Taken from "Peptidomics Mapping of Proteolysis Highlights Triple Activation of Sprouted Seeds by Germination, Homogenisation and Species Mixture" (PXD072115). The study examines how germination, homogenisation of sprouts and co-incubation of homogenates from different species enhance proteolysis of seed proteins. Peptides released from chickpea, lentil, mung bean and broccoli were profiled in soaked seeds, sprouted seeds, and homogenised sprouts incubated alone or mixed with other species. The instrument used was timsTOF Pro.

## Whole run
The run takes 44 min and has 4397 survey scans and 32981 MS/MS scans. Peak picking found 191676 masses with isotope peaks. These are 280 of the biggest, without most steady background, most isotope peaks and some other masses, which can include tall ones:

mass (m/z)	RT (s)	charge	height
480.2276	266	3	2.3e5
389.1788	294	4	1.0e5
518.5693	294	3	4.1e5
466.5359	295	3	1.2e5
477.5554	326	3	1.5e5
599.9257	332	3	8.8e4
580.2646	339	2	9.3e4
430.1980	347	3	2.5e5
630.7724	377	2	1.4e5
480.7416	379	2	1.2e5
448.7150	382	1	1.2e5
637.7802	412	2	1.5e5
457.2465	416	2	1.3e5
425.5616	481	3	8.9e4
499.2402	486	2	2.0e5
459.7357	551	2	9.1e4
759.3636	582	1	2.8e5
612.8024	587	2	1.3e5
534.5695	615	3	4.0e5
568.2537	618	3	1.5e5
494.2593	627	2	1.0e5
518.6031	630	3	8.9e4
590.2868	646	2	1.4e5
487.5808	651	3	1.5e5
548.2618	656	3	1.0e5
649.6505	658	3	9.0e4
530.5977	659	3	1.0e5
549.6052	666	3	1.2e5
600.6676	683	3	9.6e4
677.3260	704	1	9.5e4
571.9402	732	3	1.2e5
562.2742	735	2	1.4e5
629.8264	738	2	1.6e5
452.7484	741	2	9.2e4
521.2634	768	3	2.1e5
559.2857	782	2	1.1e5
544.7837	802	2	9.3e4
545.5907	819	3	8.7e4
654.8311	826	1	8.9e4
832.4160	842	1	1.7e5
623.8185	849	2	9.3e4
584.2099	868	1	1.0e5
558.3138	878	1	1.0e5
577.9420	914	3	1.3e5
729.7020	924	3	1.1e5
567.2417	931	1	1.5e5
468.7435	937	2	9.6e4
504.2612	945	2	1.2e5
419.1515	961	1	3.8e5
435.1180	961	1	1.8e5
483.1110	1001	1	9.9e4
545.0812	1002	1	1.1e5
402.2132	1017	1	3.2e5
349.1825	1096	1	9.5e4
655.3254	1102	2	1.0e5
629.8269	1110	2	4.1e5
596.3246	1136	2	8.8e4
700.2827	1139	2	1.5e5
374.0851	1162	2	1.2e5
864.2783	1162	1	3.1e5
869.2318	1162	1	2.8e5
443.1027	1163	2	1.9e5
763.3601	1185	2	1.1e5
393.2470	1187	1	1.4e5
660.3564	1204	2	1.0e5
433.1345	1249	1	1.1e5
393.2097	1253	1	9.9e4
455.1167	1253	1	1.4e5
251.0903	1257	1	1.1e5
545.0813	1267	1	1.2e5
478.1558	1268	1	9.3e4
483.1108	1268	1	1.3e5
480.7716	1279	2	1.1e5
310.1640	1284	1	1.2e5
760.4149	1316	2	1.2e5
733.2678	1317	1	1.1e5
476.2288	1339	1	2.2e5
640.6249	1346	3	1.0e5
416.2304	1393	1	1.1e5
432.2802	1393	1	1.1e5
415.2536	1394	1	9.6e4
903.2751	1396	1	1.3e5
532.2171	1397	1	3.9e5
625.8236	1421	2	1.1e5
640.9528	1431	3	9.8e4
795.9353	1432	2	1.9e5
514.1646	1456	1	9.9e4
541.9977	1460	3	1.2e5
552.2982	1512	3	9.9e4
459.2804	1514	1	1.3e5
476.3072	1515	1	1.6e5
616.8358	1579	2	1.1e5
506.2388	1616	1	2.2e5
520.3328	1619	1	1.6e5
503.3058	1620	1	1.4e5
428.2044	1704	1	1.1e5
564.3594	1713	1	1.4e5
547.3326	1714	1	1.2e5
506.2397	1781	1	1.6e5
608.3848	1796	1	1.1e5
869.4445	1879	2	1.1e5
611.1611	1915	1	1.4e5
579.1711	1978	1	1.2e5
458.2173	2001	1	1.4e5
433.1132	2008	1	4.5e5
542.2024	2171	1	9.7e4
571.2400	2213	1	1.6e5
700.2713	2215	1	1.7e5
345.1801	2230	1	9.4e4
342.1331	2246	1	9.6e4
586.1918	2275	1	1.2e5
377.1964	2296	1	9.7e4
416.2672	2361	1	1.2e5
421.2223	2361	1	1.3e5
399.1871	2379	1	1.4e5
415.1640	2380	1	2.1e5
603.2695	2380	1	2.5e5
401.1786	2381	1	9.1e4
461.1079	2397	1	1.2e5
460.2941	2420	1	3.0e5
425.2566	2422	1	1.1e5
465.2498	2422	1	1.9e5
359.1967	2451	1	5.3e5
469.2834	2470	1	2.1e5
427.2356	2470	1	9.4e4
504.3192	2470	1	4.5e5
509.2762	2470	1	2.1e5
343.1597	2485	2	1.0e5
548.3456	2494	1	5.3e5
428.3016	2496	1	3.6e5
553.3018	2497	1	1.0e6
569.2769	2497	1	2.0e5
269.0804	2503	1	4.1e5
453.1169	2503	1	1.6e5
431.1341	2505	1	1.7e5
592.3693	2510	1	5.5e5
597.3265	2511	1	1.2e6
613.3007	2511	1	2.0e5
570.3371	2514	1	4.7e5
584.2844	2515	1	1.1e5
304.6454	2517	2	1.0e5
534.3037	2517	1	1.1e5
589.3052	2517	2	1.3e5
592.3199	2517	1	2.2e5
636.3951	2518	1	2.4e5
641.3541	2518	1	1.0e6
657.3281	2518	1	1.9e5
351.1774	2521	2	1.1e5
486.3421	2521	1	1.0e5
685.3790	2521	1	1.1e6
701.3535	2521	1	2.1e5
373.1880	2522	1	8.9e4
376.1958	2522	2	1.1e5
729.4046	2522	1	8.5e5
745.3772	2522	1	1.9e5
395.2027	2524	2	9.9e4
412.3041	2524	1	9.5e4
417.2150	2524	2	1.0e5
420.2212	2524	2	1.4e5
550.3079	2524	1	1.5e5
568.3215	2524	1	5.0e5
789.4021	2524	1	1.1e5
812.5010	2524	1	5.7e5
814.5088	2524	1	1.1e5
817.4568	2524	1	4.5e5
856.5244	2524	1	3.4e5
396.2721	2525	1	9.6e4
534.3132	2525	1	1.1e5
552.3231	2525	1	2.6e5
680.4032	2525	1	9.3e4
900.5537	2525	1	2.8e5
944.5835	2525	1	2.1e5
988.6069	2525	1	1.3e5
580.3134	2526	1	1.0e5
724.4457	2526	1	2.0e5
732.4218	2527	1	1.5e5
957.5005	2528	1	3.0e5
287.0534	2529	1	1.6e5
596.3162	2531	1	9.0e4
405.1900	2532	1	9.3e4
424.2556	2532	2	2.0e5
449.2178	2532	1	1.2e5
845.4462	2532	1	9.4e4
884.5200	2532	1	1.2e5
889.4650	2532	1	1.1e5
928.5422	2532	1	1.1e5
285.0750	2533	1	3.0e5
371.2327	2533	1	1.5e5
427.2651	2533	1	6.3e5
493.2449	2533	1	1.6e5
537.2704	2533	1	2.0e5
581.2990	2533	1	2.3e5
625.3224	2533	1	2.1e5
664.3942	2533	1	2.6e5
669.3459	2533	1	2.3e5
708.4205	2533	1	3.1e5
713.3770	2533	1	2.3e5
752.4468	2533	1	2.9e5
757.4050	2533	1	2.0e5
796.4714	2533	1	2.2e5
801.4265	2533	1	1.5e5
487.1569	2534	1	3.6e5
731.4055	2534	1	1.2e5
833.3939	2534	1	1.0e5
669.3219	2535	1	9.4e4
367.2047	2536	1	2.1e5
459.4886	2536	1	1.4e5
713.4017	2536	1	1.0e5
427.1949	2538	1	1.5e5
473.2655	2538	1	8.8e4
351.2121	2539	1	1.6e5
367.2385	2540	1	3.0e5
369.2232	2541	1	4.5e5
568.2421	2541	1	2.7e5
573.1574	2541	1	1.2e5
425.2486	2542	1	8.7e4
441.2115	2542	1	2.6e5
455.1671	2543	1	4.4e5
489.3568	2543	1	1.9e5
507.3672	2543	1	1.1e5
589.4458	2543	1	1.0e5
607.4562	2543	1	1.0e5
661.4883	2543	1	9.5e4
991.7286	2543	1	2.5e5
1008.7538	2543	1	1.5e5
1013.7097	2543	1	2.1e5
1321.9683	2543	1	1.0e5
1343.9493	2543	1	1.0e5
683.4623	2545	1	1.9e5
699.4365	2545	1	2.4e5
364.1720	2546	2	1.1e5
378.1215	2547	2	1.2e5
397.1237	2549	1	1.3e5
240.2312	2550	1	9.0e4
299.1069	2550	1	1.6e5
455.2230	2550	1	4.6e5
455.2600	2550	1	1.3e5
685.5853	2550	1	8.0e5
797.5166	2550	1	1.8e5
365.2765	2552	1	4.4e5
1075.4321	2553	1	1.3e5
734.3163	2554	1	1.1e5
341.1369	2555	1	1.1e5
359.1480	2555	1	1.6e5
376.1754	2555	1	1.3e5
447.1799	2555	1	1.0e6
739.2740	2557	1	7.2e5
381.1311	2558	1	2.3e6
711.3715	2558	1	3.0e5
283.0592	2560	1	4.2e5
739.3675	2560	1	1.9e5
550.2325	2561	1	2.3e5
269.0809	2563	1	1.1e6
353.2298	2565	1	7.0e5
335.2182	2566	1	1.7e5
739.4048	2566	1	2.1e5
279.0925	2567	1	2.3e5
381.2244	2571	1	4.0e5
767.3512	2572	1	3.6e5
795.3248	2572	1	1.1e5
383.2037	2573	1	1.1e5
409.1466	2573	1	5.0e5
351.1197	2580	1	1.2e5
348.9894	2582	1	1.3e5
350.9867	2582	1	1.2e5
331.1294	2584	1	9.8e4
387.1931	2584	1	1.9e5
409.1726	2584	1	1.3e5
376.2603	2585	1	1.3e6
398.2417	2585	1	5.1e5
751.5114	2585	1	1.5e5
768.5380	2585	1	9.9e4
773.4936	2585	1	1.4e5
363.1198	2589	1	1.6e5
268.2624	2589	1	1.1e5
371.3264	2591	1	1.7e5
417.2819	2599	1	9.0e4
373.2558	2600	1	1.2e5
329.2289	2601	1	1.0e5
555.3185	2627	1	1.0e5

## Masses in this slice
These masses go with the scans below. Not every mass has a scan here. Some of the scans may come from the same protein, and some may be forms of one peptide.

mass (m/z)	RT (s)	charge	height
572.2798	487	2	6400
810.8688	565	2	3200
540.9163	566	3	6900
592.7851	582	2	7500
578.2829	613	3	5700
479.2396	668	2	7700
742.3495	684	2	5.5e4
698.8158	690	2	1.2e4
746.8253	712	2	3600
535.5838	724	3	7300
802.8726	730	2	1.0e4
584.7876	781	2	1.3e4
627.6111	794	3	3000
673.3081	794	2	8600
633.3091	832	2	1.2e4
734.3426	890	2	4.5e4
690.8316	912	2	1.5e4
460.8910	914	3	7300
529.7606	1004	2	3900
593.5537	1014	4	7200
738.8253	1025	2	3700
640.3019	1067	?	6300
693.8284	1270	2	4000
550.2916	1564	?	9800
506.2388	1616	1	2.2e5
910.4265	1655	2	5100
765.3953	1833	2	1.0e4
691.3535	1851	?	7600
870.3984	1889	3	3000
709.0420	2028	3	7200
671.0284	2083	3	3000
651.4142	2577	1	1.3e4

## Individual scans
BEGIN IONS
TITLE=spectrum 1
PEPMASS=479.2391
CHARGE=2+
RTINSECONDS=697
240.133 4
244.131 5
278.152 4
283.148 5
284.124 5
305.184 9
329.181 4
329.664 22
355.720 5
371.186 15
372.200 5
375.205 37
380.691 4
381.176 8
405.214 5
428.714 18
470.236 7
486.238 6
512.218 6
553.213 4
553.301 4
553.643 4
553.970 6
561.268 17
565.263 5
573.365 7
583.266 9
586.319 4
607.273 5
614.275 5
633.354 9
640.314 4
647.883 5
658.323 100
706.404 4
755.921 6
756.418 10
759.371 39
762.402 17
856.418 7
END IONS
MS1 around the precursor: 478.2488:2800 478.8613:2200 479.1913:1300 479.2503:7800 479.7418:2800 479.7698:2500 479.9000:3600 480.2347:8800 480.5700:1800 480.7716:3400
Peptide candidates: {"TPTPGEPMK": 0.99}
Source protein: Oil body-associated protein 2C (LOC101492455, A0A1S2XCR9)
Matched peaks: 278.152 (y2), 284.124 (internal PGE), 329.664 (y6^2+), 371.186 (y7-H2O^2+), 375.205 (y3), 381.176 (internal PGEP), 428.714 (y8^2+), 470.236 (precursor-H2O^2+), 486.238 (y4-H2O), 512.218 (internal PGEPM), 561.268 (y5), 565.263 (b6-H2O), 583.266 (b6), 640.314 (y6-H2O), 658.323 (y6), 759.371 (y7), 856.418 (y8)

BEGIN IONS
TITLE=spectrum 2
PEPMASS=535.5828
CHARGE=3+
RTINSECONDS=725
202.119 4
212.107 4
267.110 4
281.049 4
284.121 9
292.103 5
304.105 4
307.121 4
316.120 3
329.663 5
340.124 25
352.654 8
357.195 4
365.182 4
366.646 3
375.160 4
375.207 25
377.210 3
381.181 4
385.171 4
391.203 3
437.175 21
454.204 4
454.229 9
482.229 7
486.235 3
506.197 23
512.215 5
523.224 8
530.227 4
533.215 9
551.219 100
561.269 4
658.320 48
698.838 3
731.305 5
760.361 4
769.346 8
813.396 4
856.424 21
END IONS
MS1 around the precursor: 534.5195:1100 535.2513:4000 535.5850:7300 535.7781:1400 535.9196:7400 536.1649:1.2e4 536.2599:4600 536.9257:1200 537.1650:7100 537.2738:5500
Compared with scan 1, the neutral mass is about 647.26 Da heavier. The peaks in common include scan 1's y3, y5, y6, y6^2+ and y8.
Peptide candidates: {"HSDPNPTPTPGEPMK": 0.99}
Source protein: Oil body-associated protein 2C (LOC101492455, A0A1S2XCR9)
Matched peaks: 267.110 (b5-H2O^2+), 284.121 (internal PGE), 329.663 (y6^2+), 340.124 (b3), 357.195 (y3-H2O), 366.646 (b7-NH3^2+), 375.160 (b7^2+), 375.207 (y3), 385.171 (internal TPGE), 437.175 (b4), 486.235 (y4-H2O), 512.215 (internal PGEPM), 523.224 (a5), 533.215 (b5-H2O), 551.219 (b5), 561.269 (y5), 658.320 (y6), 731.305 (b7-H2O), 856.424 (y8)

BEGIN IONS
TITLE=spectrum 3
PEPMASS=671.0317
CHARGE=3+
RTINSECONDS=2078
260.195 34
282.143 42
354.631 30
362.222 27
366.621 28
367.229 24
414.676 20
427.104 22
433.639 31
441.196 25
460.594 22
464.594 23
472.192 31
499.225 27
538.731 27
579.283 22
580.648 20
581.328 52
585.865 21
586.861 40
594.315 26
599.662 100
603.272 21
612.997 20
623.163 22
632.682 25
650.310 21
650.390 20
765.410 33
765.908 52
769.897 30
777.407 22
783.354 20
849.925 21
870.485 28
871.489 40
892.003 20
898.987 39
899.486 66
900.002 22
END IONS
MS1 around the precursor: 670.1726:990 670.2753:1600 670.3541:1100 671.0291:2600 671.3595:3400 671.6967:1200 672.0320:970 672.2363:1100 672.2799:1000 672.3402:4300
Peptide candidates: {"DVGPLDDEGVTRVGLLDIK": 0.90}
Source protein: Late embryogenesis abundant protein At3g53040-like (LOC101494467, A0A1S2Y0W2)
Matched peaks: 260.195 (y2), 579.283 (b6-H2O), 585.865 (y11^2+), 599.662 (y17^3+), 632.682 (y18^3+), 650.390 (y12^2+), 765.410 (y14^2+), 765.908 (y14^2+ isotope), 870.485 (y16^2+), 898.987 (y17^2+), 899.486 (y17^2+ isotope)

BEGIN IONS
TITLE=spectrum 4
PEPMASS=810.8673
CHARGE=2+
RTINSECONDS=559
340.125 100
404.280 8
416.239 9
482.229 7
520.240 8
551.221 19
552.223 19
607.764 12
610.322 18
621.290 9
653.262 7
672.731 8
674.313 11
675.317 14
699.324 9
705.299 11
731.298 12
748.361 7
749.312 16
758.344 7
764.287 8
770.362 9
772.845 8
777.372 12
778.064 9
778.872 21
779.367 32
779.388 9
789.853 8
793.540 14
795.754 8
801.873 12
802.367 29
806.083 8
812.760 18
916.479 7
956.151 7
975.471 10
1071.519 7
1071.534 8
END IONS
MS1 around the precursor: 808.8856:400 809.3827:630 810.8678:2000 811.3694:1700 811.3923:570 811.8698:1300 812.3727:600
Compared with scan 2, the neutral mass is about 15.99 Da heavier. Shared peaks include that scan's b3 and b5. Moved by the same mass: scan 2's y6 to 674.313.
Peptide candidates: {"HSDPNPTPTPGEPM[Oxidation]K": 0.85}
Source protein: Oil body-associated protein 2C (LOC101492455, A0A1S2XCR9)
Matched peaks: 340.125 (b3), 520.240 (y4), 551.221 (b5), 674.313 (y6), 731.298 (b7-H2O), 749.312 (b7), 758.344 (y7-NH3), 801.873 (precursor-H2O^2+), 802.367 (precursor-NH3^2+)

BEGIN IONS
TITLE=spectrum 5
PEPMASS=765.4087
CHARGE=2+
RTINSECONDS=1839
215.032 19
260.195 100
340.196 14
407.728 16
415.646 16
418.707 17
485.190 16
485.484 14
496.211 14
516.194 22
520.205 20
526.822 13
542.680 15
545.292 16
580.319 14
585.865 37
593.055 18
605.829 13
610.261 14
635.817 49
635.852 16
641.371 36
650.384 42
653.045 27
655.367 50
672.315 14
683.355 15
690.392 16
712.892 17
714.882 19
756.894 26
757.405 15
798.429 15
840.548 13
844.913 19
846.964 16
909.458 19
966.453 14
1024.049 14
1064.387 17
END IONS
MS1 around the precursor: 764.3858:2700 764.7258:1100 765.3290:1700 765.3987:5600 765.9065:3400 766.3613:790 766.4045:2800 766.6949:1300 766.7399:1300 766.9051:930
Peptide candidates: {"DDEGVTRVGLLDIK": 0.50}
Source protein: Late embryogenesis abundant protein At3g53040-like (LOC101494467, A0A1S2Y0W2), if the peptide is right
Matched peaks: 260.195 (y2), 516.194 (b5), 585.865 (y11^2+), 635.817 (b12^2+), 650.384 (y12^2+), 683.355 (b13-H2O^2+), 756.894 (precursor-NH3^2+)

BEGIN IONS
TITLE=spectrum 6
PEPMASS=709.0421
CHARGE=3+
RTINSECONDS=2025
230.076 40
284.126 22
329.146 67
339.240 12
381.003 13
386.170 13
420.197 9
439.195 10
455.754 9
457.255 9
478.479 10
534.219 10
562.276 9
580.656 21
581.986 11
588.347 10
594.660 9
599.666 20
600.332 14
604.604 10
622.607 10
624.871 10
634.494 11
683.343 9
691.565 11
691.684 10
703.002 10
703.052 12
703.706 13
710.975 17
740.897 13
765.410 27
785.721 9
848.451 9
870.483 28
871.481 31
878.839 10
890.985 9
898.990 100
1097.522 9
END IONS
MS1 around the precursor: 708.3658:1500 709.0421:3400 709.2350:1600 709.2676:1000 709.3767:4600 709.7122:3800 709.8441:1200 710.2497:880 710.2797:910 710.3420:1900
Compared with scan 3, this peptide measures about 114.03 Da heavier. The peaks in common include scan 3's y14^2+, y16^2+, y17^2+ and y17^3+.
Peptide candidates: {"NDVGPLDDEGVTRVGLLDIK": 0.60}
Source protein: Late embryogenesis abundant protein At3g53040-like (LOC101494467, A0A1S2Y0W2), if the peptide is right
Matched peaks: 230.076 (b2), 329.146 (b3), 386.170 (b4), 599.666 (y17^3+), 765.410 (y14^2+), 870.483 (y16^2+), 898.990 (y17^2+)

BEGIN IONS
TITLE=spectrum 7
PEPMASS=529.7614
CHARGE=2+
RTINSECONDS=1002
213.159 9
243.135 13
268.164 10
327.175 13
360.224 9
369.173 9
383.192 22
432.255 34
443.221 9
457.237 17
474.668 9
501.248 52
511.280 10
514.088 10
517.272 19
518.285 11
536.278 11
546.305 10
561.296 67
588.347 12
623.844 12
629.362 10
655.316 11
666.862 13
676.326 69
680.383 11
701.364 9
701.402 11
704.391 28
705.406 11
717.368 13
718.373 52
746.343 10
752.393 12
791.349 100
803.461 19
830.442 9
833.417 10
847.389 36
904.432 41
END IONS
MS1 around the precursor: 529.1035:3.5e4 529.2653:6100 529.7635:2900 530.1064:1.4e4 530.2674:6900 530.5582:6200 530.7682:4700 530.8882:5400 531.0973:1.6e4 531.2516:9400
Peptide candidates: {"GPLDDEGVTR": 0.99}
Source protein: Late embryogenesis abundant protein At3g53040-like (LOC101494467, A0A1S2Y0W2)
Matched peaks: 268.164 (b3), 383.192 (b4), 432.255 (y4), 501.248 (y9^2+), 561.296 (y5), 676.326 (y6), 791.349 (y7), 904.432 (y8)

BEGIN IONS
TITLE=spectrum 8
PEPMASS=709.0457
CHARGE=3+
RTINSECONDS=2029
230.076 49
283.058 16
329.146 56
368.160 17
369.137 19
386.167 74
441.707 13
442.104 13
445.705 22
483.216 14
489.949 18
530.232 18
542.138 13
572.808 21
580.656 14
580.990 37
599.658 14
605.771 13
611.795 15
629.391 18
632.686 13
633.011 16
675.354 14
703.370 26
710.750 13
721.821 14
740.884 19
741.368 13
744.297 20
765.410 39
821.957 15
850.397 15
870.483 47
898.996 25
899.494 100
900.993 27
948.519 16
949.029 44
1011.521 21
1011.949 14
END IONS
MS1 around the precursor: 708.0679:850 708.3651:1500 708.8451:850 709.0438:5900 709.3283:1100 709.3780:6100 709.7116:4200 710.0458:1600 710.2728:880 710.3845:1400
Compared with scan 3, this peptide measures about 114.04 Da heavier. The peaks in common include scan 3's y14^2+, y16^2+, y17^2+ and y18^3+.
Peptide candidates: {"NDVGPLDDEGVTRVGLLDIK": 0.90}
Source protein: Late embryogenesis abundant protein At3g53040-like (LOC101494467, A0A1S2Y0W2)
Matched peaks: 230.076 (b2), 329.146 (b3), 368.160 (b4-H2O), 369.137 (b4-NH3), 386.167 (b4), 483.216 (b5), 632.686 (y18^3+), 703.370 (precursor-NH3^3+), 765.410 (y14^2+), 821.957 (y15^2+), 870.483 (y16^2+), 898.996 (y17^2+), 948.519 (y18^2+)

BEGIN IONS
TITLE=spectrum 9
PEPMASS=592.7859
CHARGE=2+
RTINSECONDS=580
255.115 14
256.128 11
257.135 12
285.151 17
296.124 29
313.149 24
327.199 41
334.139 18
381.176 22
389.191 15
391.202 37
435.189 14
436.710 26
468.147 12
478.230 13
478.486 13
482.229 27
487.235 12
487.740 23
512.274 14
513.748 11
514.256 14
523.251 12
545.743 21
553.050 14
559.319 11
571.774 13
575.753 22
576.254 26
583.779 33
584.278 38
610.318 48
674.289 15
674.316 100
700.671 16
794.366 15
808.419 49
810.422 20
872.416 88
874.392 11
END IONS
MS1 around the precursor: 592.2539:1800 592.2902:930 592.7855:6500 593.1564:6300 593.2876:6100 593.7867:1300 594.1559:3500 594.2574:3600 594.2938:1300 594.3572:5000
Peptide candidates: {"NPTPTPGEPM[Oxidation]K": 0.85}
Source protein: Oil body-associated protein 2C (LOC101492455, A0A1S2XCR9)
Matched peaks: 256.128 (internal TPG), 285.151 (a3), 296.124 (b3-NH3), 313.149 (b3), 327.199 (y3-CH4SO), 381.176 (internal PGEP), 391.202 (y3), 436.710 (y8^2+), 478.230 (y9-H2O^2+), 487.235 (y9^2+), 583.779 (precursor-H2O^2+), 584.278 (precursor-H2O^2+ isotope), 610.318 (y6-CH4SO), 674.316 (y6), 794.366 (b8), 808.419 (y8-CH4SO), 872.416 (y8), 874.392 (b9-NH3)

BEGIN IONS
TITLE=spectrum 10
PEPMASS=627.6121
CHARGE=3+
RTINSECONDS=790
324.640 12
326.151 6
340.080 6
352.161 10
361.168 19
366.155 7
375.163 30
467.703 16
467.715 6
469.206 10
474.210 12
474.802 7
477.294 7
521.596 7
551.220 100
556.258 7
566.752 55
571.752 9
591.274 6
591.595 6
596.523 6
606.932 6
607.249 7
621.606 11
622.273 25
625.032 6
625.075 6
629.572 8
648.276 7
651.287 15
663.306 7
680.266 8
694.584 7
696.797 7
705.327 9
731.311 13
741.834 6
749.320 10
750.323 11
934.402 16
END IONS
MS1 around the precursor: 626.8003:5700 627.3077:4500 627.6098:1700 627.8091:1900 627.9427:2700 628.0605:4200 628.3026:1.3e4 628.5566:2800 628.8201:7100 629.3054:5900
Peptide candidates: {"HSDPNPTPTPGEPM[Oxidation]KME": 0.50, "HSDPNPTPTPGEPMKM[Oxidation]E": 0.40}
Localization is not certain.
Source protein: Oil body-associated protein 2C (LOC101492455, A0A1S2XCR9)
Matched peaks under the best match: 324.640 (b6^2+), 326.151 (y5^2+), 366.155 (b7-H2O^2+), 375.163 (b7^2+), 467.703 (y8^2+), 474.210 (b9^2+), 551.220 (b5), 566.752 (y10^2+), 607.249 (b12-NH3^2+), 621.606 (precursor-H2O^3+), 648.276 (b6), 651.287 (y5), 731.311 (b7-H2O), 749.320 (b7), 934.402 (y8)

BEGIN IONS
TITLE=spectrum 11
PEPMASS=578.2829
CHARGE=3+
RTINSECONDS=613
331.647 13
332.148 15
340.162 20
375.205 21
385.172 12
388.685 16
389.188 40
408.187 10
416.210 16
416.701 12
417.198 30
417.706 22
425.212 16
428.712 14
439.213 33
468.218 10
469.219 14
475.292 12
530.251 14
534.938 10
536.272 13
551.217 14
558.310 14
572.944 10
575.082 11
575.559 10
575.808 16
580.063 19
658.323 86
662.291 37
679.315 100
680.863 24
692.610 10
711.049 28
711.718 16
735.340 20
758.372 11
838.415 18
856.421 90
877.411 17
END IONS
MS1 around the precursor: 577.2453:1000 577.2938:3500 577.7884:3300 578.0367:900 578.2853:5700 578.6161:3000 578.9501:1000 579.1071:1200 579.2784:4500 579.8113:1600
Relative to scan 2, the neutral mass is about 128.10 Da heavier. Shared peaks include that scan's y3, y6 and y8. Shifted by that mass, divided by the ion's charge: that scan's b3 to 468.218 (b4 here), b5 to 679.315 (b6 here), b7^2+ to 439.213 (b8^2+ here).
Peptide candidates: {"KHSDPNPTPTPGEPMK": 0.90}
Source protein: Oil body-associated protein 2C (LOC101492455, A0A1S2XCR9)
Matched peaks: 331.647 (b6-NH3^2+), 340.162 (b6^2+), 375.205 (y3), 385.172 (internal TPGE), 388.685 (b7^2+), 428.712 (y8^2+), 439.213 (b8^2+), 468.218 (b4), 658.323 (y6), 662.291 (b6-NH3), 679.315 (b6), 838.415 (y8-H2O), 856.421 (y8), 877.411 (b8)

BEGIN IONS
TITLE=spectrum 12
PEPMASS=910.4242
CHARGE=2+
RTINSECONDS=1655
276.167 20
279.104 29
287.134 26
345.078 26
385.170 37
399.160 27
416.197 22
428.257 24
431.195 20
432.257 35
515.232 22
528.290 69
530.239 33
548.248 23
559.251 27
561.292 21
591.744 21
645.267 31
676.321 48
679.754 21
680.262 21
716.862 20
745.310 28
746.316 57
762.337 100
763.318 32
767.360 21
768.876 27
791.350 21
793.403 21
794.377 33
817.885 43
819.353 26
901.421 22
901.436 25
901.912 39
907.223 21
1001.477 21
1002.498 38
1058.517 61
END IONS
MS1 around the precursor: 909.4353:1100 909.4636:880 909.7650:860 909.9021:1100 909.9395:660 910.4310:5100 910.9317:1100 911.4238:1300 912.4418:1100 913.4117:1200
Relative to scan 7, the neutral mass is about 761.33 Da heavier. Shared peaks include that scan's y4, y5, y6 and y7.
Peptide candidates: {"GQTFNDVGPLDDEGVTR": 0.99}
Source protein: Late embryogenesis abundant protein At3g53040-like (LOC101494467, A0A1S2Y0W2)
Matched peaks: 276.167 (y2), 287.134 (b3), 416.197 (b4-H2O), 432.257 (y4), 530.239 (b5-H2O), 548.248 (b5), 561.292 (y5), 645.267 (b6-H2O), 676.321 (y6), 745.310 (b7-NH3), 762.337 (b7), 767.360 (y14^2+), 791.350 (y7), 817.885 (y15^2+), 819.353 (b8), 901.421 (precursor-H2O^2+), 901.912 (precursor-NH3^2+), 1001.477 (y9), 1058.517 (y10)

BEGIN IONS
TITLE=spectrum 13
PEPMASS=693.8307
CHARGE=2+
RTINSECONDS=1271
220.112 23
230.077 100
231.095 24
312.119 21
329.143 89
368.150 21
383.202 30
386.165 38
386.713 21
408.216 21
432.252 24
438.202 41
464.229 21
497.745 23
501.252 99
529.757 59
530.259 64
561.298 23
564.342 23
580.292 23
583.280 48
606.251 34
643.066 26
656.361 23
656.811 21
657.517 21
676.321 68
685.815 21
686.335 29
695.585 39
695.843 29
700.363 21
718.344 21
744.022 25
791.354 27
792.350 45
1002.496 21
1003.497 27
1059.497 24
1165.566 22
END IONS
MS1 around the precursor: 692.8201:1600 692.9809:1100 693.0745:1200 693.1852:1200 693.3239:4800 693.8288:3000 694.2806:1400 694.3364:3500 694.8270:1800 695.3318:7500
Against scan 7, this peptide measures about 328.14 Da heavier. Recurring here: that scan's y4, y5, y6, y7 and y9^2+.
Peptide candidates: {"NDVGPLDDEGVTR": 0.99}
Source protein: Late embryogenesis abundant protein At3g53040-like (LOC101494467, A0A1S2Y0W2)
Matched peaks: 230.077 (b2), 312.119 (b3-NH3), 329.143 (b3), 368.150 (b4-H2O), 386.165 (b4), 432.252 (y4), 501.252 (y9^2+), 529.757 (y10^2+), 530.259 (y10^2+ isotope), 561.298 (y5), 676.321 (y6), 791.354 (y7)

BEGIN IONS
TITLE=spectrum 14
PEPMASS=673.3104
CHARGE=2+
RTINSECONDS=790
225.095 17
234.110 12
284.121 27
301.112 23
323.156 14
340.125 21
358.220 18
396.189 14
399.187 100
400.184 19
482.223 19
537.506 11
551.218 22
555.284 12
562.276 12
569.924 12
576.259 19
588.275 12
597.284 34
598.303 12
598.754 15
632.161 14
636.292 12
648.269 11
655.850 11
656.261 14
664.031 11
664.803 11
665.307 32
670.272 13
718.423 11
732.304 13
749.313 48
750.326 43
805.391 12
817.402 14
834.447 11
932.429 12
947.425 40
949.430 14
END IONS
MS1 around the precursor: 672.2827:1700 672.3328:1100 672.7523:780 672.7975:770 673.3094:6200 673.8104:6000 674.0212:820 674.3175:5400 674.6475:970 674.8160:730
Against scan 4, this peptide measures about 275.11 Da lighter. Shared peaks include scan 4's b3, b5 and b7.
Peptide candidates: {"HSDPNPTPTPGEP": 0.90}
Source protein: Oil body-associated protein 2C (LOC101492455, A0A1S2XCR9)
Matched peaks: 225.095 (b2), 284.121 (y3-H2O), 340.125 (b3), 399.187 (y4), 482.223 (y5-H2O), 551.218 (b5), 597.284 (y6), 648.269 (b6), 664.803 (precursor-NH3^2+), 732.304 (b7-NH3), 749.313 (b7), 947.425 (b9)

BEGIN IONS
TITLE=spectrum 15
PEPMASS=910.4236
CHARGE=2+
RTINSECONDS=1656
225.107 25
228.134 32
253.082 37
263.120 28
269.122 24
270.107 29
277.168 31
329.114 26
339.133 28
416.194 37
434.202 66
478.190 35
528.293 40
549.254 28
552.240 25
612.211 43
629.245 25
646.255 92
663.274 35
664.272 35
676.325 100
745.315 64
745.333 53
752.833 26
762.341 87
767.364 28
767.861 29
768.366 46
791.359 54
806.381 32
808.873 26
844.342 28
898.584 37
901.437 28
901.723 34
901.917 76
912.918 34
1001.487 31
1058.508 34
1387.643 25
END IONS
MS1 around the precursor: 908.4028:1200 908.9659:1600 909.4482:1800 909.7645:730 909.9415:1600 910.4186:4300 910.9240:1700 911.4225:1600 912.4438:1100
The same precursor as scan 12 and at about the same time. Shared peaks include that scan's b7, y6, y7, y9, y10 and y14^2+.
Peptide candidates: {"GQTFNDVGPLDDEGVTR": 0.90}
Source protein: Late embryogenesis abundant protein At3g53040-like (LOC101494467, A0A1S2Y0W2)
Matched peaks: 269.122 (b3-H2O), 270.107 (b3-NH3), 416.194 (b4-H2O), 434.202 (b4), 478.190 (internal TFND), 646.255 (b6-NH3), 663.274 (b6), 676.325 (y6), 745.315 (b7-NH3), 762.341 (b7), 767.364 (y14^2+), 767.861 (y14^2+ isotope), 768.366 (y14^2+ 2nd isotope), 791.359 (y7), 808.873 (y15-H2O^2+), 901.917 (precursor-NH3^2+), 1001.487 (y9), 1058.508 (y10)

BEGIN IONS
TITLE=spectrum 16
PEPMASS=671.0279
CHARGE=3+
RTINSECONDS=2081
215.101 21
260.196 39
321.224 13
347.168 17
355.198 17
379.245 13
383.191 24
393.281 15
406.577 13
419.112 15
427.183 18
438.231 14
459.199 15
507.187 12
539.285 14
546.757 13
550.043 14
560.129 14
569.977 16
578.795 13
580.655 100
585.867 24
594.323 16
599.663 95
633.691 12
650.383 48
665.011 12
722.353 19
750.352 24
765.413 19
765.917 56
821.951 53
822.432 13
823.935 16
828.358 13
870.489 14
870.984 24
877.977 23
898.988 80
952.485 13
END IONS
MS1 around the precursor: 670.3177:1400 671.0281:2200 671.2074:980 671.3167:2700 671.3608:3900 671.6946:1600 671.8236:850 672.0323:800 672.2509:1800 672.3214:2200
The same precursor as scan 3 and at about the same time. The peaks in common include that scan's y2, y11^2+, y12^2+, y14^2+, y16^2+, y17^2+ and y17^3+.
Peptide candidates: {"DVGPLDDEGVTRVGLLDIK": 0.90}
Source protein: Late embryogenesis abundant protein At3g53040-like (LOC101494467, A0A1S2Y0W2)
Matched peaks: 215.101 (b2), 260.196 (y2), 379.245 (y7^2+), 383.191 (internal GPLD), 580.655 (y16^3+), 585.867 (y11^2+), 599.663 (y17^3+), 650.383 (y12^2+), 765.413 (y14^2+), 821.951 (y15^2+), 870.489 (y16^2+), 870.984 (y16^2+ isotope), 898.988 (y17^2+)

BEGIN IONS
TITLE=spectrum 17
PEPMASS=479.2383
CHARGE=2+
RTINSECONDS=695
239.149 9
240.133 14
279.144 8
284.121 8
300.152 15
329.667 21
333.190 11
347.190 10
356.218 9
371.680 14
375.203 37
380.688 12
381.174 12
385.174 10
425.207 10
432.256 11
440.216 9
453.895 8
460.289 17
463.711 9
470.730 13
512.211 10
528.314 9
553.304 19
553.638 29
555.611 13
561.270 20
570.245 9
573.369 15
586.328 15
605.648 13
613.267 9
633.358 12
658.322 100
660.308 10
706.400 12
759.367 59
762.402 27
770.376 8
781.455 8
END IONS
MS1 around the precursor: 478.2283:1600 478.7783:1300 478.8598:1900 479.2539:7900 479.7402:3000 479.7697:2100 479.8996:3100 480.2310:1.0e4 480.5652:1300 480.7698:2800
The same precursor as scan 1 and at about the same time. Recurring here: that scan's y3, y5, y6, y6^2+ and y7.
Peptide candidates: {"TPTPGEPMK": 0.99}
Source protein: Oil body-associated protein 2C (LOC101492455, A0A1S2XCR9)
Matched peaks: 284.121 (internal PGE), 300.152 (b3), 329.667 (y6^2+), 371.680 (y7-NH3^2+), 375.203 (y3), 381.174 (internal PGEP), 470.730 (precursor-NH3^2+), 561.270 (y5), 658.322 (y6), 759.367 (y7)

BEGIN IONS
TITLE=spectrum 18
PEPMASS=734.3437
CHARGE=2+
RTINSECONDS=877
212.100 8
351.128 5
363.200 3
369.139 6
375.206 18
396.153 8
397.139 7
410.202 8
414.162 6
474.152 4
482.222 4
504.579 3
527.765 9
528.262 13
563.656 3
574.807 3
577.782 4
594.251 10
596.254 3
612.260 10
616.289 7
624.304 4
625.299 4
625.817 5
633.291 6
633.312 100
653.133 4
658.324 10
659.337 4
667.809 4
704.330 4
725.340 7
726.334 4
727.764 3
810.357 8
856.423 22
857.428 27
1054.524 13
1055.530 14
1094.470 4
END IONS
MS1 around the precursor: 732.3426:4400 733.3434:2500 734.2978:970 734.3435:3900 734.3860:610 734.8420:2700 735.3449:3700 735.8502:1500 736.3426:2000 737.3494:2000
Compared with scan 2, the neutral mass is about 137.05 Da lighter. Shared peaks include that scan's y3, y6 and y8. Moved by the same mass: scan 2's b5 to 414.162 (b4 here).
Peptide candidates: {"SDPNPTPTPGEPMK": 0.90}
Source protein: Oil body-associated protein 2C (LOC101492455, A0A1S2XCR9)
Matched peaks: 375.206 (y3), 396.153 (b4-H2O), 397.139 (b4-NH3), 410.202 (internal PNPT), 414.162 (b4), 482.222 (internal PTPGE), 527.765 (y10^2+), 594.251 (b6-H2O), 612.260 (b6), 624.304 (y12-H2O^2+), 633.312 (y12^2+), 658.324 (y6), 725.340 (precursor-H2O^2+), 810.357 (b8), 856.423 (y8), 1054.524 (y10), 1055.530 (y10 isotope)

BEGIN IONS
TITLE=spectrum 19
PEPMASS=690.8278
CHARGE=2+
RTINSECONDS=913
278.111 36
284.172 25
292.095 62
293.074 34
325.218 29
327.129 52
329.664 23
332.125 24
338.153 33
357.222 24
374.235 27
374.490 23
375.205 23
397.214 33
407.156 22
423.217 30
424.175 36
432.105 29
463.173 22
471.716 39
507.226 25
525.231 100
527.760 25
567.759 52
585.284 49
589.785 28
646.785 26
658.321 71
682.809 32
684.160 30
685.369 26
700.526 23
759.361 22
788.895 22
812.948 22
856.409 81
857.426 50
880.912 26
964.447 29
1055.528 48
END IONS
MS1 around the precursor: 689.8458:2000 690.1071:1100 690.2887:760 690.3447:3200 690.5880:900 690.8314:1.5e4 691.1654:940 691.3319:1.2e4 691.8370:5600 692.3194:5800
Relative to scan 18, the neutral mass is about 87.03 Da lighter. Recurring here: that scan's y3, y6, y8 and y10^2+. Moved by the same mass: scan 18's b4 to 327.129 (b3 here), b6 to 525.231 (b5 here).
Peptide candidates: {"DPNPTPTPGEPMK": 0.99}
Source protein: Oil body-associated protein 2C (LOC101492455, A0A1S2XCR9)
Matched peaks: 327.129 (b3), 329.664 (y6^2+), 375.205 (y3), 407.156 (b4-NH3), 424.175 (b4), 507.226 (b5-H2O), 525.231 (b5), 527.760 (y10^2+), 658.321 (y6), 759.361 (y7), 856.409 (y8)

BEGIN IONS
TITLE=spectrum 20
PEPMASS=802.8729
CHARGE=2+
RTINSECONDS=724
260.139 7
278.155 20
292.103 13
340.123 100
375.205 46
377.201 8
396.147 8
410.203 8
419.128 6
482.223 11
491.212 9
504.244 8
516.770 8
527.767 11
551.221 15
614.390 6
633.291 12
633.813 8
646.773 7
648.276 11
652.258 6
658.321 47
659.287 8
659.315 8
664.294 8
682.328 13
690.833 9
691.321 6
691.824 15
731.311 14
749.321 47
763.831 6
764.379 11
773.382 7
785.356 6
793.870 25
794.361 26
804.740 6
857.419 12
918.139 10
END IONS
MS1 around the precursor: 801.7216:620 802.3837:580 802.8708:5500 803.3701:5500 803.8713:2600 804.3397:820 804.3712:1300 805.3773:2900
The same neutral mass as scan 2, in a different charge state and at about the same time. The peaks in common include that scan's b3, b5, y3 and y6.
Peptide candidates: {"HSDPNPTPTPGEPMK": 0.99}
Source protein: Oil body-associated protein 2C (LOC101492455, A0A1S2XCR9)
Matched peaks: 278.155 (y2), 340.123 (b3), 375.205 (y3), 410.203 (internal PNPT), 482.223 (internal PTPGE), 504.244 (y4), 527.767 (y10^2+), 551.221 (b5), 648.276 (b6), 658.321 (y6), 664.294 (b13^2+), 690.833 (y13^2+), 731.311 (b7-H2O), 749.321 (b7), 793.870 (precursor-H2O^2+), 794.361 (precursor-NH3^2+)

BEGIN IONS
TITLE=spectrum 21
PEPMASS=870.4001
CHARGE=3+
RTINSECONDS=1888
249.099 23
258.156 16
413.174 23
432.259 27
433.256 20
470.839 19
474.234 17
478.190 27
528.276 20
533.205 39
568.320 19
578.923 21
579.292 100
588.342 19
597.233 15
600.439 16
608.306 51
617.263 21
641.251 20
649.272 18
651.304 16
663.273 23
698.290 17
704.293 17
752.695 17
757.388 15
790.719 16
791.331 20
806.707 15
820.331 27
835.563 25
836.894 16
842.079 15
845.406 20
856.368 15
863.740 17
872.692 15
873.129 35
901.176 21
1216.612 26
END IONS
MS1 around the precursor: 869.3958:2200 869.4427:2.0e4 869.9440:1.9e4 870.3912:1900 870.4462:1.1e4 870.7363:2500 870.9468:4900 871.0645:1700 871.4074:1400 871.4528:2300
Peptide candidates: {"ASDQMTGQTFNDVGPLDDEGVTRVG": 0.90}
Source protein: Late embryogenesis abundant protein At3g53040-like (LOC101494467, A0A1S2Y0W2)
Matched peaks: 432.259 (y4), 474.234 (y9^2+), 533.205 (b5), 579.292 (y11^2+), 588.342 (y6), 836.894 (y16-NH3^2+), 845.406 (y16^2+)

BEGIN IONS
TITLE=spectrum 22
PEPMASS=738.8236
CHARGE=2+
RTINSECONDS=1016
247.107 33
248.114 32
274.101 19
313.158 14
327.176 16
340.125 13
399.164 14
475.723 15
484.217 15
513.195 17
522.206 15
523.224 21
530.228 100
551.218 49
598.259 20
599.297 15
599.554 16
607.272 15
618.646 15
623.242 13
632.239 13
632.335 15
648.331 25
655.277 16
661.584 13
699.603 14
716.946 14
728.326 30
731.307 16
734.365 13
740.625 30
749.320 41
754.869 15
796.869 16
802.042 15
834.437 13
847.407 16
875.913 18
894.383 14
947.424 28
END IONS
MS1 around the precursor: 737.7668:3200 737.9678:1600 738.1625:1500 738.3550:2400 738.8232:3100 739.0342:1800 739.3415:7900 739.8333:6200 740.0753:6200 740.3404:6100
Against scan 2, the neutral mass is about 128.09 Da lighter. Shared peaks include that scan's b3 and b5. Shifted by that mass: scan 2's y3 to 247.107 (y2 here), y6 to 530.228 (y5 here), y8 to 728.326 (y7 here).
Peptide candidates: {"HSDPNPTPTPGEPM": 0.90}
Source protein: Oil body-associated protein 2C (LOC101492455, A0A1S2XCR9)
Matched peaks: 247.107 (y2), 340.125 (b3), 523.224 (a5), 530.228 (y5), 551.218 (b5), 728.326 (y7), 731.307 (b7-H2O), 749.320 (b7), 947.424 (b9)

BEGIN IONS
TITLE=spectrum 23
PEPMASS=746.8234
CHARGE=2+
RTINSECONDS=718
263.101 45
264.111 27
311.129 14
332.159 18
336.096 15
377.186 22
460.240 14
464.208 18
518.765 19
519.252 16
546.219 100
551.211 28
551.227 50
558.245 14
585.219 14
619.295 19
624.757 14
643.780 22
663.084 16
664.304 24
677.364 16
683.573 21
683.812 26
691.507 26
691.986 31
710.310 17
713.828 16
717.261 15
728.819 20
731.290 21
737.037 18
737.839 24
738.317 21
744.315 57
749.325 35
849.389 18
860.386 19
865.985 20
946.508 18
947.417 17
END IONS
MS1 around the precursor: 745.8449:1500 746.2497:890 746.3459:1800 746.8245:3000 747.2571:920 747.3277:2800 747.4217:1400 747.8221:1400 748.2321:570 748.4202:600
Compared with scan 22, the neutral mass is about 16.00 Da heavier. Shared peaks include scan 22's b5, b7 and b9. Moved by the same mass: scan 22's y2 to 263.101, y5 to 546.219, y7 to 744.315.
Peptide candidates: {"HSDPNPTPTPGEPM[Oxidation]": 0.85}
Source protein: Oil body-associated protein 2C (LOC101492455, A0A1S2XCR9)
Matched peaks: 263.101 (y2), 546.219 (y5), 551.227 (b5), 664.304 (b13^2+), 738.317 (precursor-NH3^2+), 744.315 (y7), 749.325 (b7), 947.417 (b9)

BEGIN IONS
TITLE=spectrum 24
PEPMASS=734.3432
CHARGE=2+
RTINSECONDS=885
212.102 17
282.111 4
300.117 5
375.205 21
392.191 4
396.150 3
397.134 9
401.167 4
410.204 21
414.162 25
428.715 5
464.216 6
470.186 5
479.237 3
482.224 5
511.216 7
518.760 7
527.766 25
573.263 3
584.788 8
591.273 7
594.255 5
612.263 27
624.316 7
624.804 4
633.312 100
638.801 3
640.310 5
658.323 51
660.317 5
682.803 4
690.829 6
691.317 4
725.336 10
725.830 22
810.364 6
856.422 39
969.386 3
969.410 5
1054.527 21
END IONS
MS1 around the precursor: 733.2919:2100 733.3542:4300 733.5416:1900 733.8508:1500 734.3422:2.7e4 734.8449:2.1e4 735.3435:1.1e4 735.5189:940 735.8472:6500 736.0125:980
Same precursor as scan 18 and at about the same time. The peaks in common include that scan's b6, b8, y3, y6, y8, y10, y10^2+ and y12^2+.
Peptide candidates: {"SDPNPTPTPGEPMK": 0.99}
Source protein: Oil body-associated protein 2C (LOC101492455, A0A1S2XCR9)
Matched peaks: 212.102 (internal PN), 282.111 (b3-H2O), 300.117 (b3), 375.205 (y3), 396.150 (b4-H2O), 397.134 (b4-NH3), 410.204 (internal PNPT), 414.162 (b4), 428.715 (y8^2+), 479.237 (y9^2+), 482.224 (internal PTPGE), 511.216 (b5), 518.760 (y10-H2O^2+), 527.766 (y10^2+), 584.788 (y11^2+), 594.255 (b6-H2O), 612.263 (b6), 624.316 (y12-H2O^2+), 624.804 (y12-NH3^2+), 633.312 (y12^2+), 640.310 (y6-H2O), 658.323 (y6), 690.829 (y13^2+), 725.336 (precursor-H2O^2+), 725.830 (precursor-NH3^2+), 810.364 (b8), 856.422 (y8), 1054.527 (y10)

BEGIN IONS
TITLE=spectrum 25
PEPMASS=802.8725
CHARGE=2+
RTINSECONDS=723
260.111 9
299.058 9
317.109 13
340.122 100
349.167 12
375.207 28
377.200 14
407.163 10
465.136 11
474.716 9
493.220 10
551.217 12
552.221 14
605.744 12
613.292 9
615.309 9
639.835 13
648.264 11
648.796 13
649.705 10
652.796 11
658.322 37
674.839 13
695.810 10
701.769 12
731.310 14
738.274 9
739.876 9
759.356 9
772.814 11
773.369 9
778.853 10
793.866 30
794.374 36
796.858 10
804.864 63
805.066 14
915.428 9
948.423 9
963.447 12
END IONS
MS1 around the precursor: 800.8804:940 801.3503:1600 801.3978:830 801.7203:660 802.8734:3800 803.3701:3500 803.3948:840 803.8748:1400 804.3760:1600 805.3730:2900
Same precursor as scan 20 and at about the same time. Shared peaks include scan 20's b3, b5, b6, y3 and y6.
Peptide candidates: {"HSDPNPTPTPGEPMK": 0.90}
Source protein: Oil body-associated protein 2C (LOC101492455, A0A1S2XCR9)
Matched peaks: 340.122 (b3), 375.207 (y3), 551.217 (b5), 648.264 (b6), 658.322 (y6), 731.310 (b7-H2O), 759.356 (y7), 793.866 (precursor-H2O^2+), 794.374 (precursor-NH3^2+)

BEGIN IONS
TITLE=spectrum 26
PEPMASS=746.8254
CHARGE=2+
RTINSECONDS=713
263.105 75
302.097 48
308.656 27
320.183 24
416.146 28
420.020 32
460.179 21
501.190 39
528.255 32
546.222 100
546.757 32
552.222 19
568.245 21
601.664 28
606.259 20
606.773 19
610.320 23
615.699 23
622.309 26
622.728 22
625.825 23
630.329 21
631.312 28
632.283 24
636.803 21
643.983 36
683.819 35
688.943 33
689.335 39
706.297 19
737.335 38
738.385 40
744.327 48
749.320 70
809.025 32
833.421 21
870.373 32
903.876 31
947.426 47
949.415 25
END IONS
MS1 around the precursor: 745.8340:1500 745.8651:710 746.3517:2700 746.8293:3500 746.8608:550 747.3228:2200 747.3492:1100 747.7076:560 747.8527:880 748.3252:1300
The same precursor as scan 23 and at about the same time. Recurring here: scan 23's b7, b9, y2, y5 and y7.
Peptide candidates: {"HSDPNPTPTPGEPM[Oxidation]": 0.60}
Source protein: Oil body-associated protein 2C (LOC101492455, A0A1S2XCR9), if the peptide is right
Matched peaks: 263.105 (y2), 546.222 (y5), 606.773 (b12-H2O^2+), 744.327 (y7), 749.320 (b7), 947.426 (b9)

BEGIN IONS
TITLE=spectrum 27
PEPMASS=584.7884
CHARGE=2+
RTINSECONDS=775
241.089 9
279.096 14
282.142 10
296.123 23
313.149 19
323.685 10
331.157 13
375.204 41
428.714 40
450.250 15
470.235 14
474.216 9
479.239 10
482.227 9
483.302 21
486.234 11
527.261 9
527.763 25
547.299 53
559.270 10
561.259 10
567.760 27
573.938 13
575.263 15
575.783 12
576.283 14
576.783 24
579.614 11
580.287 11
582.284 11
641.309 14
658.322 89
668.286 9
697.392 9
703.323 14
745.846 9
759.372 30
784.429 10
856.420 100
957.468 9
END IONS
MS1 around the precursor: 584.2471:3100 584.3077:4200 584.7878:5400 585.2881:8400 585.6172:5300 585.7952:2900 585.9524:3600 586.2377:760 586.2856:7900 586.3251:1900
Against scan 9, this peptide measures about 15.99 Da lighter. Recurring here: scan 9's b3. Moved by the same mass, divided by the ion's charge: scan 9's y3 to 375.204, y6 to 658.322, y8 to 856.420, y8^2+ to 428.714, y9^2+ to 479.239.
Peptide candidates: {"NPTPTPGEPMK": 0.99}
Source protein: Oil body-associated protein 2C (LOC101492455, A0A1S2XCR9)
Matched peaks: 296.123 (b3-NH3), 313.149 (b3), 375.204 (y3), 428.714 (y8^2+), 470.235 (y9-H2O^2+), 479.239 (y9^2+), 482.227 (internal PTPGE), 486.234 (y4-H2O), 527.763 (y10^2+), 561.259 (y5), 575.783 (precursor-H2O^2+), 576.283 (precursor-H2O^2+ isotope), 658.322 (y6), 759.372 (y7), 856.420 (y8), 957.468 (y9)

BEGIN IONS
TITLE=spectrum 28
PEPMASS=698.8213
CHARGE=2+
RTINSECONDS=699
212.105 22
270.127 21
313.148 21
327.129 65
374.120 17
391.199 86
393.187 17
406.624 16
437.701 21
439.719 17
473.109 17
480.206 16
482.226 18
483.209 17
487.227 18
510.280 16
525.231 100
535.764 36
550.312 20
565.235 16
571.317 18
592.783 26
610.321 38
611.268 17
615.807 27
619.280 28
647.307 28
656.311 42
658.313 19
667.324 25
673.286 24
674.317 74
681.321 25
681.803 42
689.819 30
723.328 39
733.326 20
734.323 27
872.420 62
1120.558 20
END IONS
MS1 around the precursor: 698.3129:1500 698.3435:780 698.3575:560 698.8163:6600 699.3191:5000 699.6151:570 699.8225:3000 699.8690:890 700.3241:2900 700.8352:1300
Relative to scan 19, this peptide measures about 15.99 Da heavier. Shared peaks include that scan's b3 and b5. Shifted by that mass, divided by the ion's charge: scan 19's y3 to 391.199, y6 to 674.317, y10^2+ to 535.764.
Peptide candidates: {"DPNPTPTPGEPM[Oxidation]K": 0.90}
Source protein: Oil body-associated protein 2C (LOC101492455, A0A1S2XCR9)
Matched peaks: 212.105 (internal PN), 313.148 (internal NPT), 327.129 (b3), 391.199 (y3), 482.226 (internal PTPGE), 525.231 (b5), 535.764 (y10^2+), 592.783 (y11^2+), 610.321 (y6-CH4SO), 656.311 (y6-H2O), 674.317 (y6), 689.819 (precursor-H2O^2+), 723.328 (b7), 872.420 (y8), 1120.558 (y11-CH4SO)

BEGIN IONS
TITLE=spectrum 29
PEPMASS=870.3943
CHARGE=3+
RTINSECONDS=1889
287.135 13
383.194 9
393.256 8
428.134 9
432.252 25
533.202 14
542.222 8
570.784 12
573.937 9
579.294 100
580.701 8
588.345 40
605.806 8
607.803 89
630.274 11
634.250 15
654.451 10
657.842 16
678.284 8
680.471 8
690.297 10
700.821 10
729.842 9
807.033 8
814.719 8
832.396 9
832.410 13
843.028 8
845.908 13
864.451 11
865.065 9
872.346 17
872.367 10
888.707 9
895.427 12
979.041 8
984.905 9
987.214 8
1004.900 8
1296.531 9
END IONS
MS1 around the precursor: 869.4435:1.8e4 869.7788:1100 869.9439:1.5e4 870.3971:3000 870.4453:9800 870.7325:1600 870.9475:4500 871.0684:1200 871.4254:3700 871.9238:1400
Same precursor as scan 21 and at about the same time. Recurring here: scan 21's b5, y4, y6 and y11^2+.
Peptide candidates: {"ASDQMTGQTFNDVGPLDDEGVTRVG": 0.90}
Source protein: Late embryogenesis abundant protein At3g53040-like (LOC101494467, A0A1S2Y0W2)
Matched peaks: 287.135 (internal TGQ), 383.194 (internal GPLD), 432.252 (y4), 533.202 (b5), 570.784 (y11-NH3^2+), 579.294 (y11^2+), 588.345 (y6), 607.803 (y12^2+), 634.250 (b6), 832.410 (y8)

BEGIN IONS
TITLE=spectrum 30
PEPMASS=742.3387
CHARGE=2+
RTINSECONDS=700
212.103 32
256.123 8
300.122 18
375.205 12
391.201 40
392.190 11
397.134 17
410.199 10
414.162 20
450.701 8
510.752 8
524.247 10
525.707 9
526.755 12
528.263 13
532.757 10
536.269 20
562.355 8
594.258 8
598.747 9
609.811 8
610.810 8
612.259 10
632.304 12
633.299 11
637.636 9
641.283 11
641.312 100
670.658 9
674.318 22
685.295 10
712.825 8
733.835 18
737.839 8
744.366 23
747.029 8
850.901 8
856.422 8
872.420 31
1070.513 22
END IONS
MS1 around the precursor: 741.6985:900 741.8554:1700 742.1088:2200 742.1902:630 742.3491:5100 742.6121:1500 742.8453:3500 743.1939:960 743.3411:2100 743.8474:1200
Relative to scan 18, the neutral mass is about 15.99 Da heavier. The peaks in common include scan 18's b4 and b6. Shifted by that mass, divided by the ion's charge: scan 18's y3 to 391.201, y6 to 674.318, y8 to 872.420, y10 to 1070.513, y12^2+ to 641.312.
Peptide candidates: {"SDPNPTPTPGEPM[Oxidation]K": 0.90}
Source protein: Oil body-associated protein 2C (LOC101492455, A0A1S2XCR9)
Matched peaks: 212.103 (internal PN), 300.122 (b3), 391.201 (y3), 397.134 (b4-NH3), 414.162 (b4), 526.755 (y10-H2O^2+), 594.258 (b6-H2O), 612.259 (b6), 632.304 (y12-H2O^2+), 641.312 (y12^2+), 674.318 (y6), 733.835 (precursor-NH3^2+), 872.420 (y8), 1070.513 (y10)

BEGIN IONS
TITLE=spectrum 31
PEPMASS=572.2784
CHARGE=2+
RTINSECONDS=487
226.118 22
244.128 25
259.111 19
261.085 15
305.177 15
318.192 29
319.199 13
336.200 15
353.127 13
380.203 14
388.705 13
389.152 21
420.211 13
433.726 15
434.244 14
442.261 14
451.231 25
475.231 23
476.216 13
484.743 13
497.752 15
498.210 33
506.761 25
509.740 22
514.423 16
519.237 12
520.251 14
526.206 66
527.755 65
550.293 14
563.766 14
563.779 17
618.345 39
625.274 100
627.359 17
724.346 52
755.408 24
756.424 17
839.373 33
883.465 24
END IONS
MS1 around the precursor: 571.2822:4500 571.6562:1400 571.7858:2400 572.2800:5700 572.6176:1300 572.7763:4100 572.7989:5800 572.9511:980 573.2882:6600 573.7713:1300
Peptide candidates: {"MEQHVVDKSA": 0.99}
Source protein: Oil body-associated protein 2C (LOC101492455, A0A1S2XCR9)
Matched peaks: 244.128 (internal DK), 305.177 (y3), 389.152 (b3), 420.211 (y4), 433.726 (y8-NH3^2+), 451.231 (internal HVVD), 475.231 (b8-H2O^2+), 497.752 (y9-H2O^2+), 506.761 (y9^2+), 519.237 (b9-NH3^2+), 526.206 (b4), 527.755 (b9^2+), 563.766 (precursor-NH3^2+), 618.345 (y6), 625.274 (b5), 724.346 (b6), 755.408 (y7), 839.373 (b7), 883.465 (y8)

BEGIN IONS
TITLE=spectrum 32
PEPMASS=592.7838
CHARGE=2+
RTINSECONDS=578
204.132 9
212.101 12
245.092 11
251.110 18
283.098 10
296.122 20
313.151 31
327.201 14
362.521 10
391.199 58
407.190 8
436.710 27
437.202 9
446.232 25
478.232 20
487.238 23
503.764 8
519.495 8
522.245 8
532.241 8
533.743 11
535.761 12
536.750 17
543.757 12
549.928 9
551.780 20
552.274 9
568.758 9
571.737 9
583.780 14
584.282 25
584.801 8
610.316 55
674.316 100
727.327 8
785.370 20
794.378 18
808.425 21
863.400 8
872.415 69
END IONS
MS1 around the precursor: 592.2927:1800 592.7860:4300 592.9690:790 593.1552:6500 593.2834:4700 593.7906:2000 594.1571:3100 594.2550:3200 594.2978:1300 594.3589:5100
The same precursor as scan 9 and at about the same time. Shared peaks include that scan's b3, b8, y3, y6, y8, y8^2+ and y9^2+.
Peptide candidates: {"NPTPTPGEPM[Oxidation]K": 0.99}
Source protein: Oil body-associated protein 2C (LOC101492455, A0A1S2XCR9)
Matched peaks: 212.101 (b2), 296.122 (b3-NH3), 313.151 (b3), 327.201 (y3-CH4SO), 391.199 (y3), 436.710 (y8^2+), 478.232 (y9-H2O^2+), 487.238 (y9^2+), 503.764 (y10-CH4SO^2+), 535.761 (y10^2+), 583.780 (precursor-H2O^2+), 610.316 (y6-CH4SO), 674.316 (y6), 794.378 (b8), 872.415 (y8)

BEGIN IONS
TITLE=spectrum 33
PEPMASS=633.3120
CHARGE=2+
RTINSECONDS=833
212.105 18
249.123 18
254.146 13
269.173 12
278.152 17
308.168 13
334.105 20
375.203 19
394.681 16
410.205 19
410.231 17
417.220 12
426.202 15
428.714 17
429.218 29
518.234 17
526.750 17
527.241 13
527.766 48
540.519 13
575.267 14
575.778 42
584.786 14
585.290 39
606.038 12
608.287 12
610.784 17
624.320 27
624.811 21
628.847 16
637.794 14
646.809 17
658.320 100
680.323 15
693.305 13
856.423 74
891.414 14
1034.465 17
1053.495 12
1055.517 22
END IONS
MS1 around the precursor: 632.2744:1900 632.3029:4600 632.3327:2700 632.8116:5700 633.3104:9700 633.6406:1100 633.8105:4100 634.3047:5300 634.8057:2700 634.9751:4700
Compared with scan 27, the neutral mass is about 97.05 Da heavier. The peaks in common include scan 27's y3, y6, y8, y8^2+ and y10^2+. Moved by the same mass: scan 27's b3 to 410.205 (b4 here).
Peptide candidates: {"PNPTPTPGEPMK": 0.99}
Source protein: Oil body-associated protein 2C (LOC101492455, A0A1S2XCR9)
Matched peaks: 212.105 (b2), 278.152 (y2), 375.203 (y3), 410.205 (b4), 428.714 (y8^2+), 527.766 (y10^2+), 575.778 (y11-H2O^2+), 584.786 (y11^2+), 658.320 (y6), 856.423 (y8), 891.414 (b9)

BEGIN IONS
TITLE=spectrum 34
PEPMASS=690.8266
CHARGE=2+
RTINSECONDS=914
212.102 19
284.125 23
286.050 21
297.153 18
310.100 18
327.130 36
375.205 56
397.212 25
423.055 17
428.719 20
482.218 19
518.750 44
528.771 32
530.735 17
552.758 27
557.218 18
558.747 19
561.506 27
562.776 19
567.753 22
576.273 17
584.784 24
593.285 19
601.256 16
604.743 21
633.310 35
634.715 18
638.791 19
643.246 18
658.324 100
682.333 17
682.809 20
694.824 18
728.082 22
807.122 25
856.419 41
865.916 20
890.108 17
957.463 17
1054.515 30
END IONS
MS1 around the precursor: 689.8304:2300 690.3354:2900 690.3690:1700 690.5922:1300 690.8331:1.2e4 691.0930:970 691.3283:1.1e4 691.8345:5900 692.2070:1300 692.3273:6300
Same precursor as scan 19 and at about the same time. The peaks in common include scan 19's b3, y3, y6 and y8.
Peptide candidates: {"DPNPTPTPGEPMK": 0.99}
Source protein: Oil body-associated protein 2C (LOC101492455, A0A1S2XCR9)
Matched peaks: 212.102 (internal PN), 284.125 (internal PGE), 310.100 (b3-NH3), 327.130 (b3), 375.205 (y3), 428.719 (y8^2+), 518.750 (y10-H2O^2+), 576.273 (y11-NH3^2+), 584.784 (y11^2+), 633.310 (y12^2+), 658.324 (y6), 856.419 (y8), 957.463 (y9), 1054.515 (y10)

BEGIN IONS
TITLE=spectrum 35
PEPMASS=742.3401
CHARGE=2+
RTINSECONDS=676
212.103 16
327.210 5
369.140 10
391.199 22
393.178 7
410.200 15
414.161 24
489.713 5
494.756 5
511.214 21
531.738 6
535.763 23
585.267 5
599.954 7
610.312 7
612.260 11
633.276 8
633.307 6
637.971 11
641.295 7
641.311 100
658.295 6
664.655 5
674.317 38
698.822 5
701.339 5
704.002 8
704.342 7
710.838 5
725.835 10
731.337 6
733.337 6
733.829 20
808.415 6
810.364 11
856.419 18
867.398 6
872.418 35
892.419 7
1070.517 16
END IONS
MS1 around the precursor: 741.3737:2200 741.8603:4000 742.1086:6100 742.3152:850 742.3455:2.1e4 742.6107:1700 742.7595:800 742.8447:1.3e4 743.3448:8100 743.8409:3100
Same precursor as scan 30 and at about the same time. The peaks in common include scan 30's b4, b6, y3, y6, y8, y10 and y12^2+.
Peptide candidates: {"SDPNPTPTPGEPM[Oxidation]K": 0.99}
Source protein: Oil body-associated protein 2C (LOC101492455, A0A1S2XCR9)
Matched peaks: 212.103 (internal PN), 391.199 (y3), 410.200 (internal PNPT), 414.161 (b4), 511.214 (b5), 535.763 (y10^2+), 612.260 (b6), 641.311 (y12^2+), 674.317 (y6), 698.822 (y13^2+), 733.337 (precursor-H2O^2+), 733.829 (precursor-NH3^2+), 808.415 (y8-CH4SO), 810.364 (b8), 872.418 (y8), 1070.517 (y10)

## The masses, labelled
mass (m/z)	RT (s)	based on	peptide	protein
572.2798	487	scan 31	MEQHVVDKSA	Oil body-associated protein 2C (A0A1S2XCR9)
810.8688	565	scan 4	HSDPNPTPTPGEPM[Oxidation]K	Oil body-associated protein 2C (A0A1S2XCR9)
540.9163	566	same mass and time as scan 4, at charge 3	HSDPNPTPTPGEPM[Oxidation]K	Oil body-associated protein 2C (A0A1S2XCR9)
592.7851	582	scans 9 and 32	NPTPTPGEPM[Oxidation]K	Oil body-associated protein 2C (A0A1S2XCR9)
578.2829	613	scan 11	KHSDPNPTPTPGEPMK	Oil body-associated protein 2C (A0A1S2XCR9)
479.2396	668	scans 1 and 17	TPTPGEPMK	Oil body-associated protein 2C (A0A1S2XCR9)
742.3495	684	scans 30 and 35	SDPNPTPTPGEPM[Oxidation]K	Oil body-associated protein 2C (A0A1S2XCR9)
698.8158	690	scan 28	DPNPTPTPGEPM[Oxidation]K	Oil body-associated protein 2C (A0A1S2XCR9)
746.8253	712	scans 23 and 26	HSDPNPTPTPGEPM[Oxidation]	Oil body-associated protein 2C (A0A1S2XCR9)
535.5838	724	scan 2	HSDPNPTPTPGEPMK	Oil body-associated protein 2C (A0A1S2XCR9)
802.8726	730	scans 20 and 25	HSDPNPTPTPGEPMK	Oil body-associated protein 2C (A0A1S2XCR9)
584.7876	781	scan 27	NPTPTPGEPMK	Oil body-associated protein 2C (A0A1S2XCR9)
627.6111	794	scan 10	HSDPNPTPTPGEPM[Oxidation]KME (site uncertain)	Oil body-associated protein 2C (A0A1S2XCR9)
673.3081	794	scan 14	HSDPNPTPTPGEP	Oil body-associated protein 2C (A0A1S2XCR9)
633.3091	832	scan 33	PNPTPTPGEPMK	Oil body-associated protein 2C (A0A1S2XCR9)
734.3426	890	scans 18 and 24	SDPNPTPTPGEPMK	Oil body-associated protein 2C (A0A1S2XCR9)
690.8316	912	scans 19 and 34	DPNPTPTPGEPMK	Oil body-associated protein 2C (A0A1S2XCR9)
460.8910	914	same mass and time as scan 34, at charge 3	DPNPTPTPGEPMK	Oil body-associated protein 2C (A0A1S2XCR9)
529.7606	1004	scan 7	GPLDDEGVTR	Late embryogenesis abundant protein At3g53040-like (A0A1S2Y0W2)
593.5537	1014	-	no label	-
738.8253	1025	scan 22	HSDPNPTPTPGEPM	Oil body-associated protein 2C (A0A1S2XCR9)
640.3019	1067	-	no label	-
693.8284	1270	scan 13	NDVGPLDDEGVTR	Late embryogenesis abundant protein At3g53040-like (A0A1S2Y0W2)
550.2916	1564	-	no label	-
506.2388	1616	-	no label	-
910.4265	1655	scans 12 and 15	GQTFNDVGPLDDEGVTR	Late embryogenesis abundant protein At3g53040-like (A0A1S2Y0W2)
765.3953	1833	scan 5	DDEGVTRVGLLDIK (only a guess)	Late embryogenesis abundant protein At3g53040-like (A0A1S2Y0W2), if the peptide is right
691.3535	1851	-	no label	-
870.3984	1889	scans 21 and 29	ASDQMTGQTFNDVGPLDDEGVTRVG	Late embryogenesis abundant protein At3g53040-like (A0A1S2Y0W2)
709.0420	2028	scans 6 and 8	NDVGPLDDEGVTRVGLLDIK	Late embryogenesis abundant protein At3g53040-like (A0A1S2Y0W2)
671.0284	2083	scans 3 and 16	DVGPLDDEGVTRVGLLDIK	Late embryogenesis abundant protein At3g53040-like (A0A1S2Y0W2)
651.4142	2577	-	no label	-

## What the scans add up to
- Scans 1, 2, 4, 9, 10, 11, 14, 17, 18, 19, 20, 22, 23, 24, 25, 27, 28, 30, 31, 32, 33, 34 and 35: 11 peptides of Oil body-associated protein 2C (LOC101492455, A0A1S2XCR9). These scans cover residues 14-39 of its 250 residues. Scan 26 may belong here too.
- Scans 3, 7, 8, 12, 13, 15, 16, 21 and 29: 6 peptides of Late embryogenesis abundant protein At3g53040-like (LOC101494467, A0A1S2Y0W2). These scans cover residues 255-284 of its 285 residues. Scans 5 and 6 may belong here too.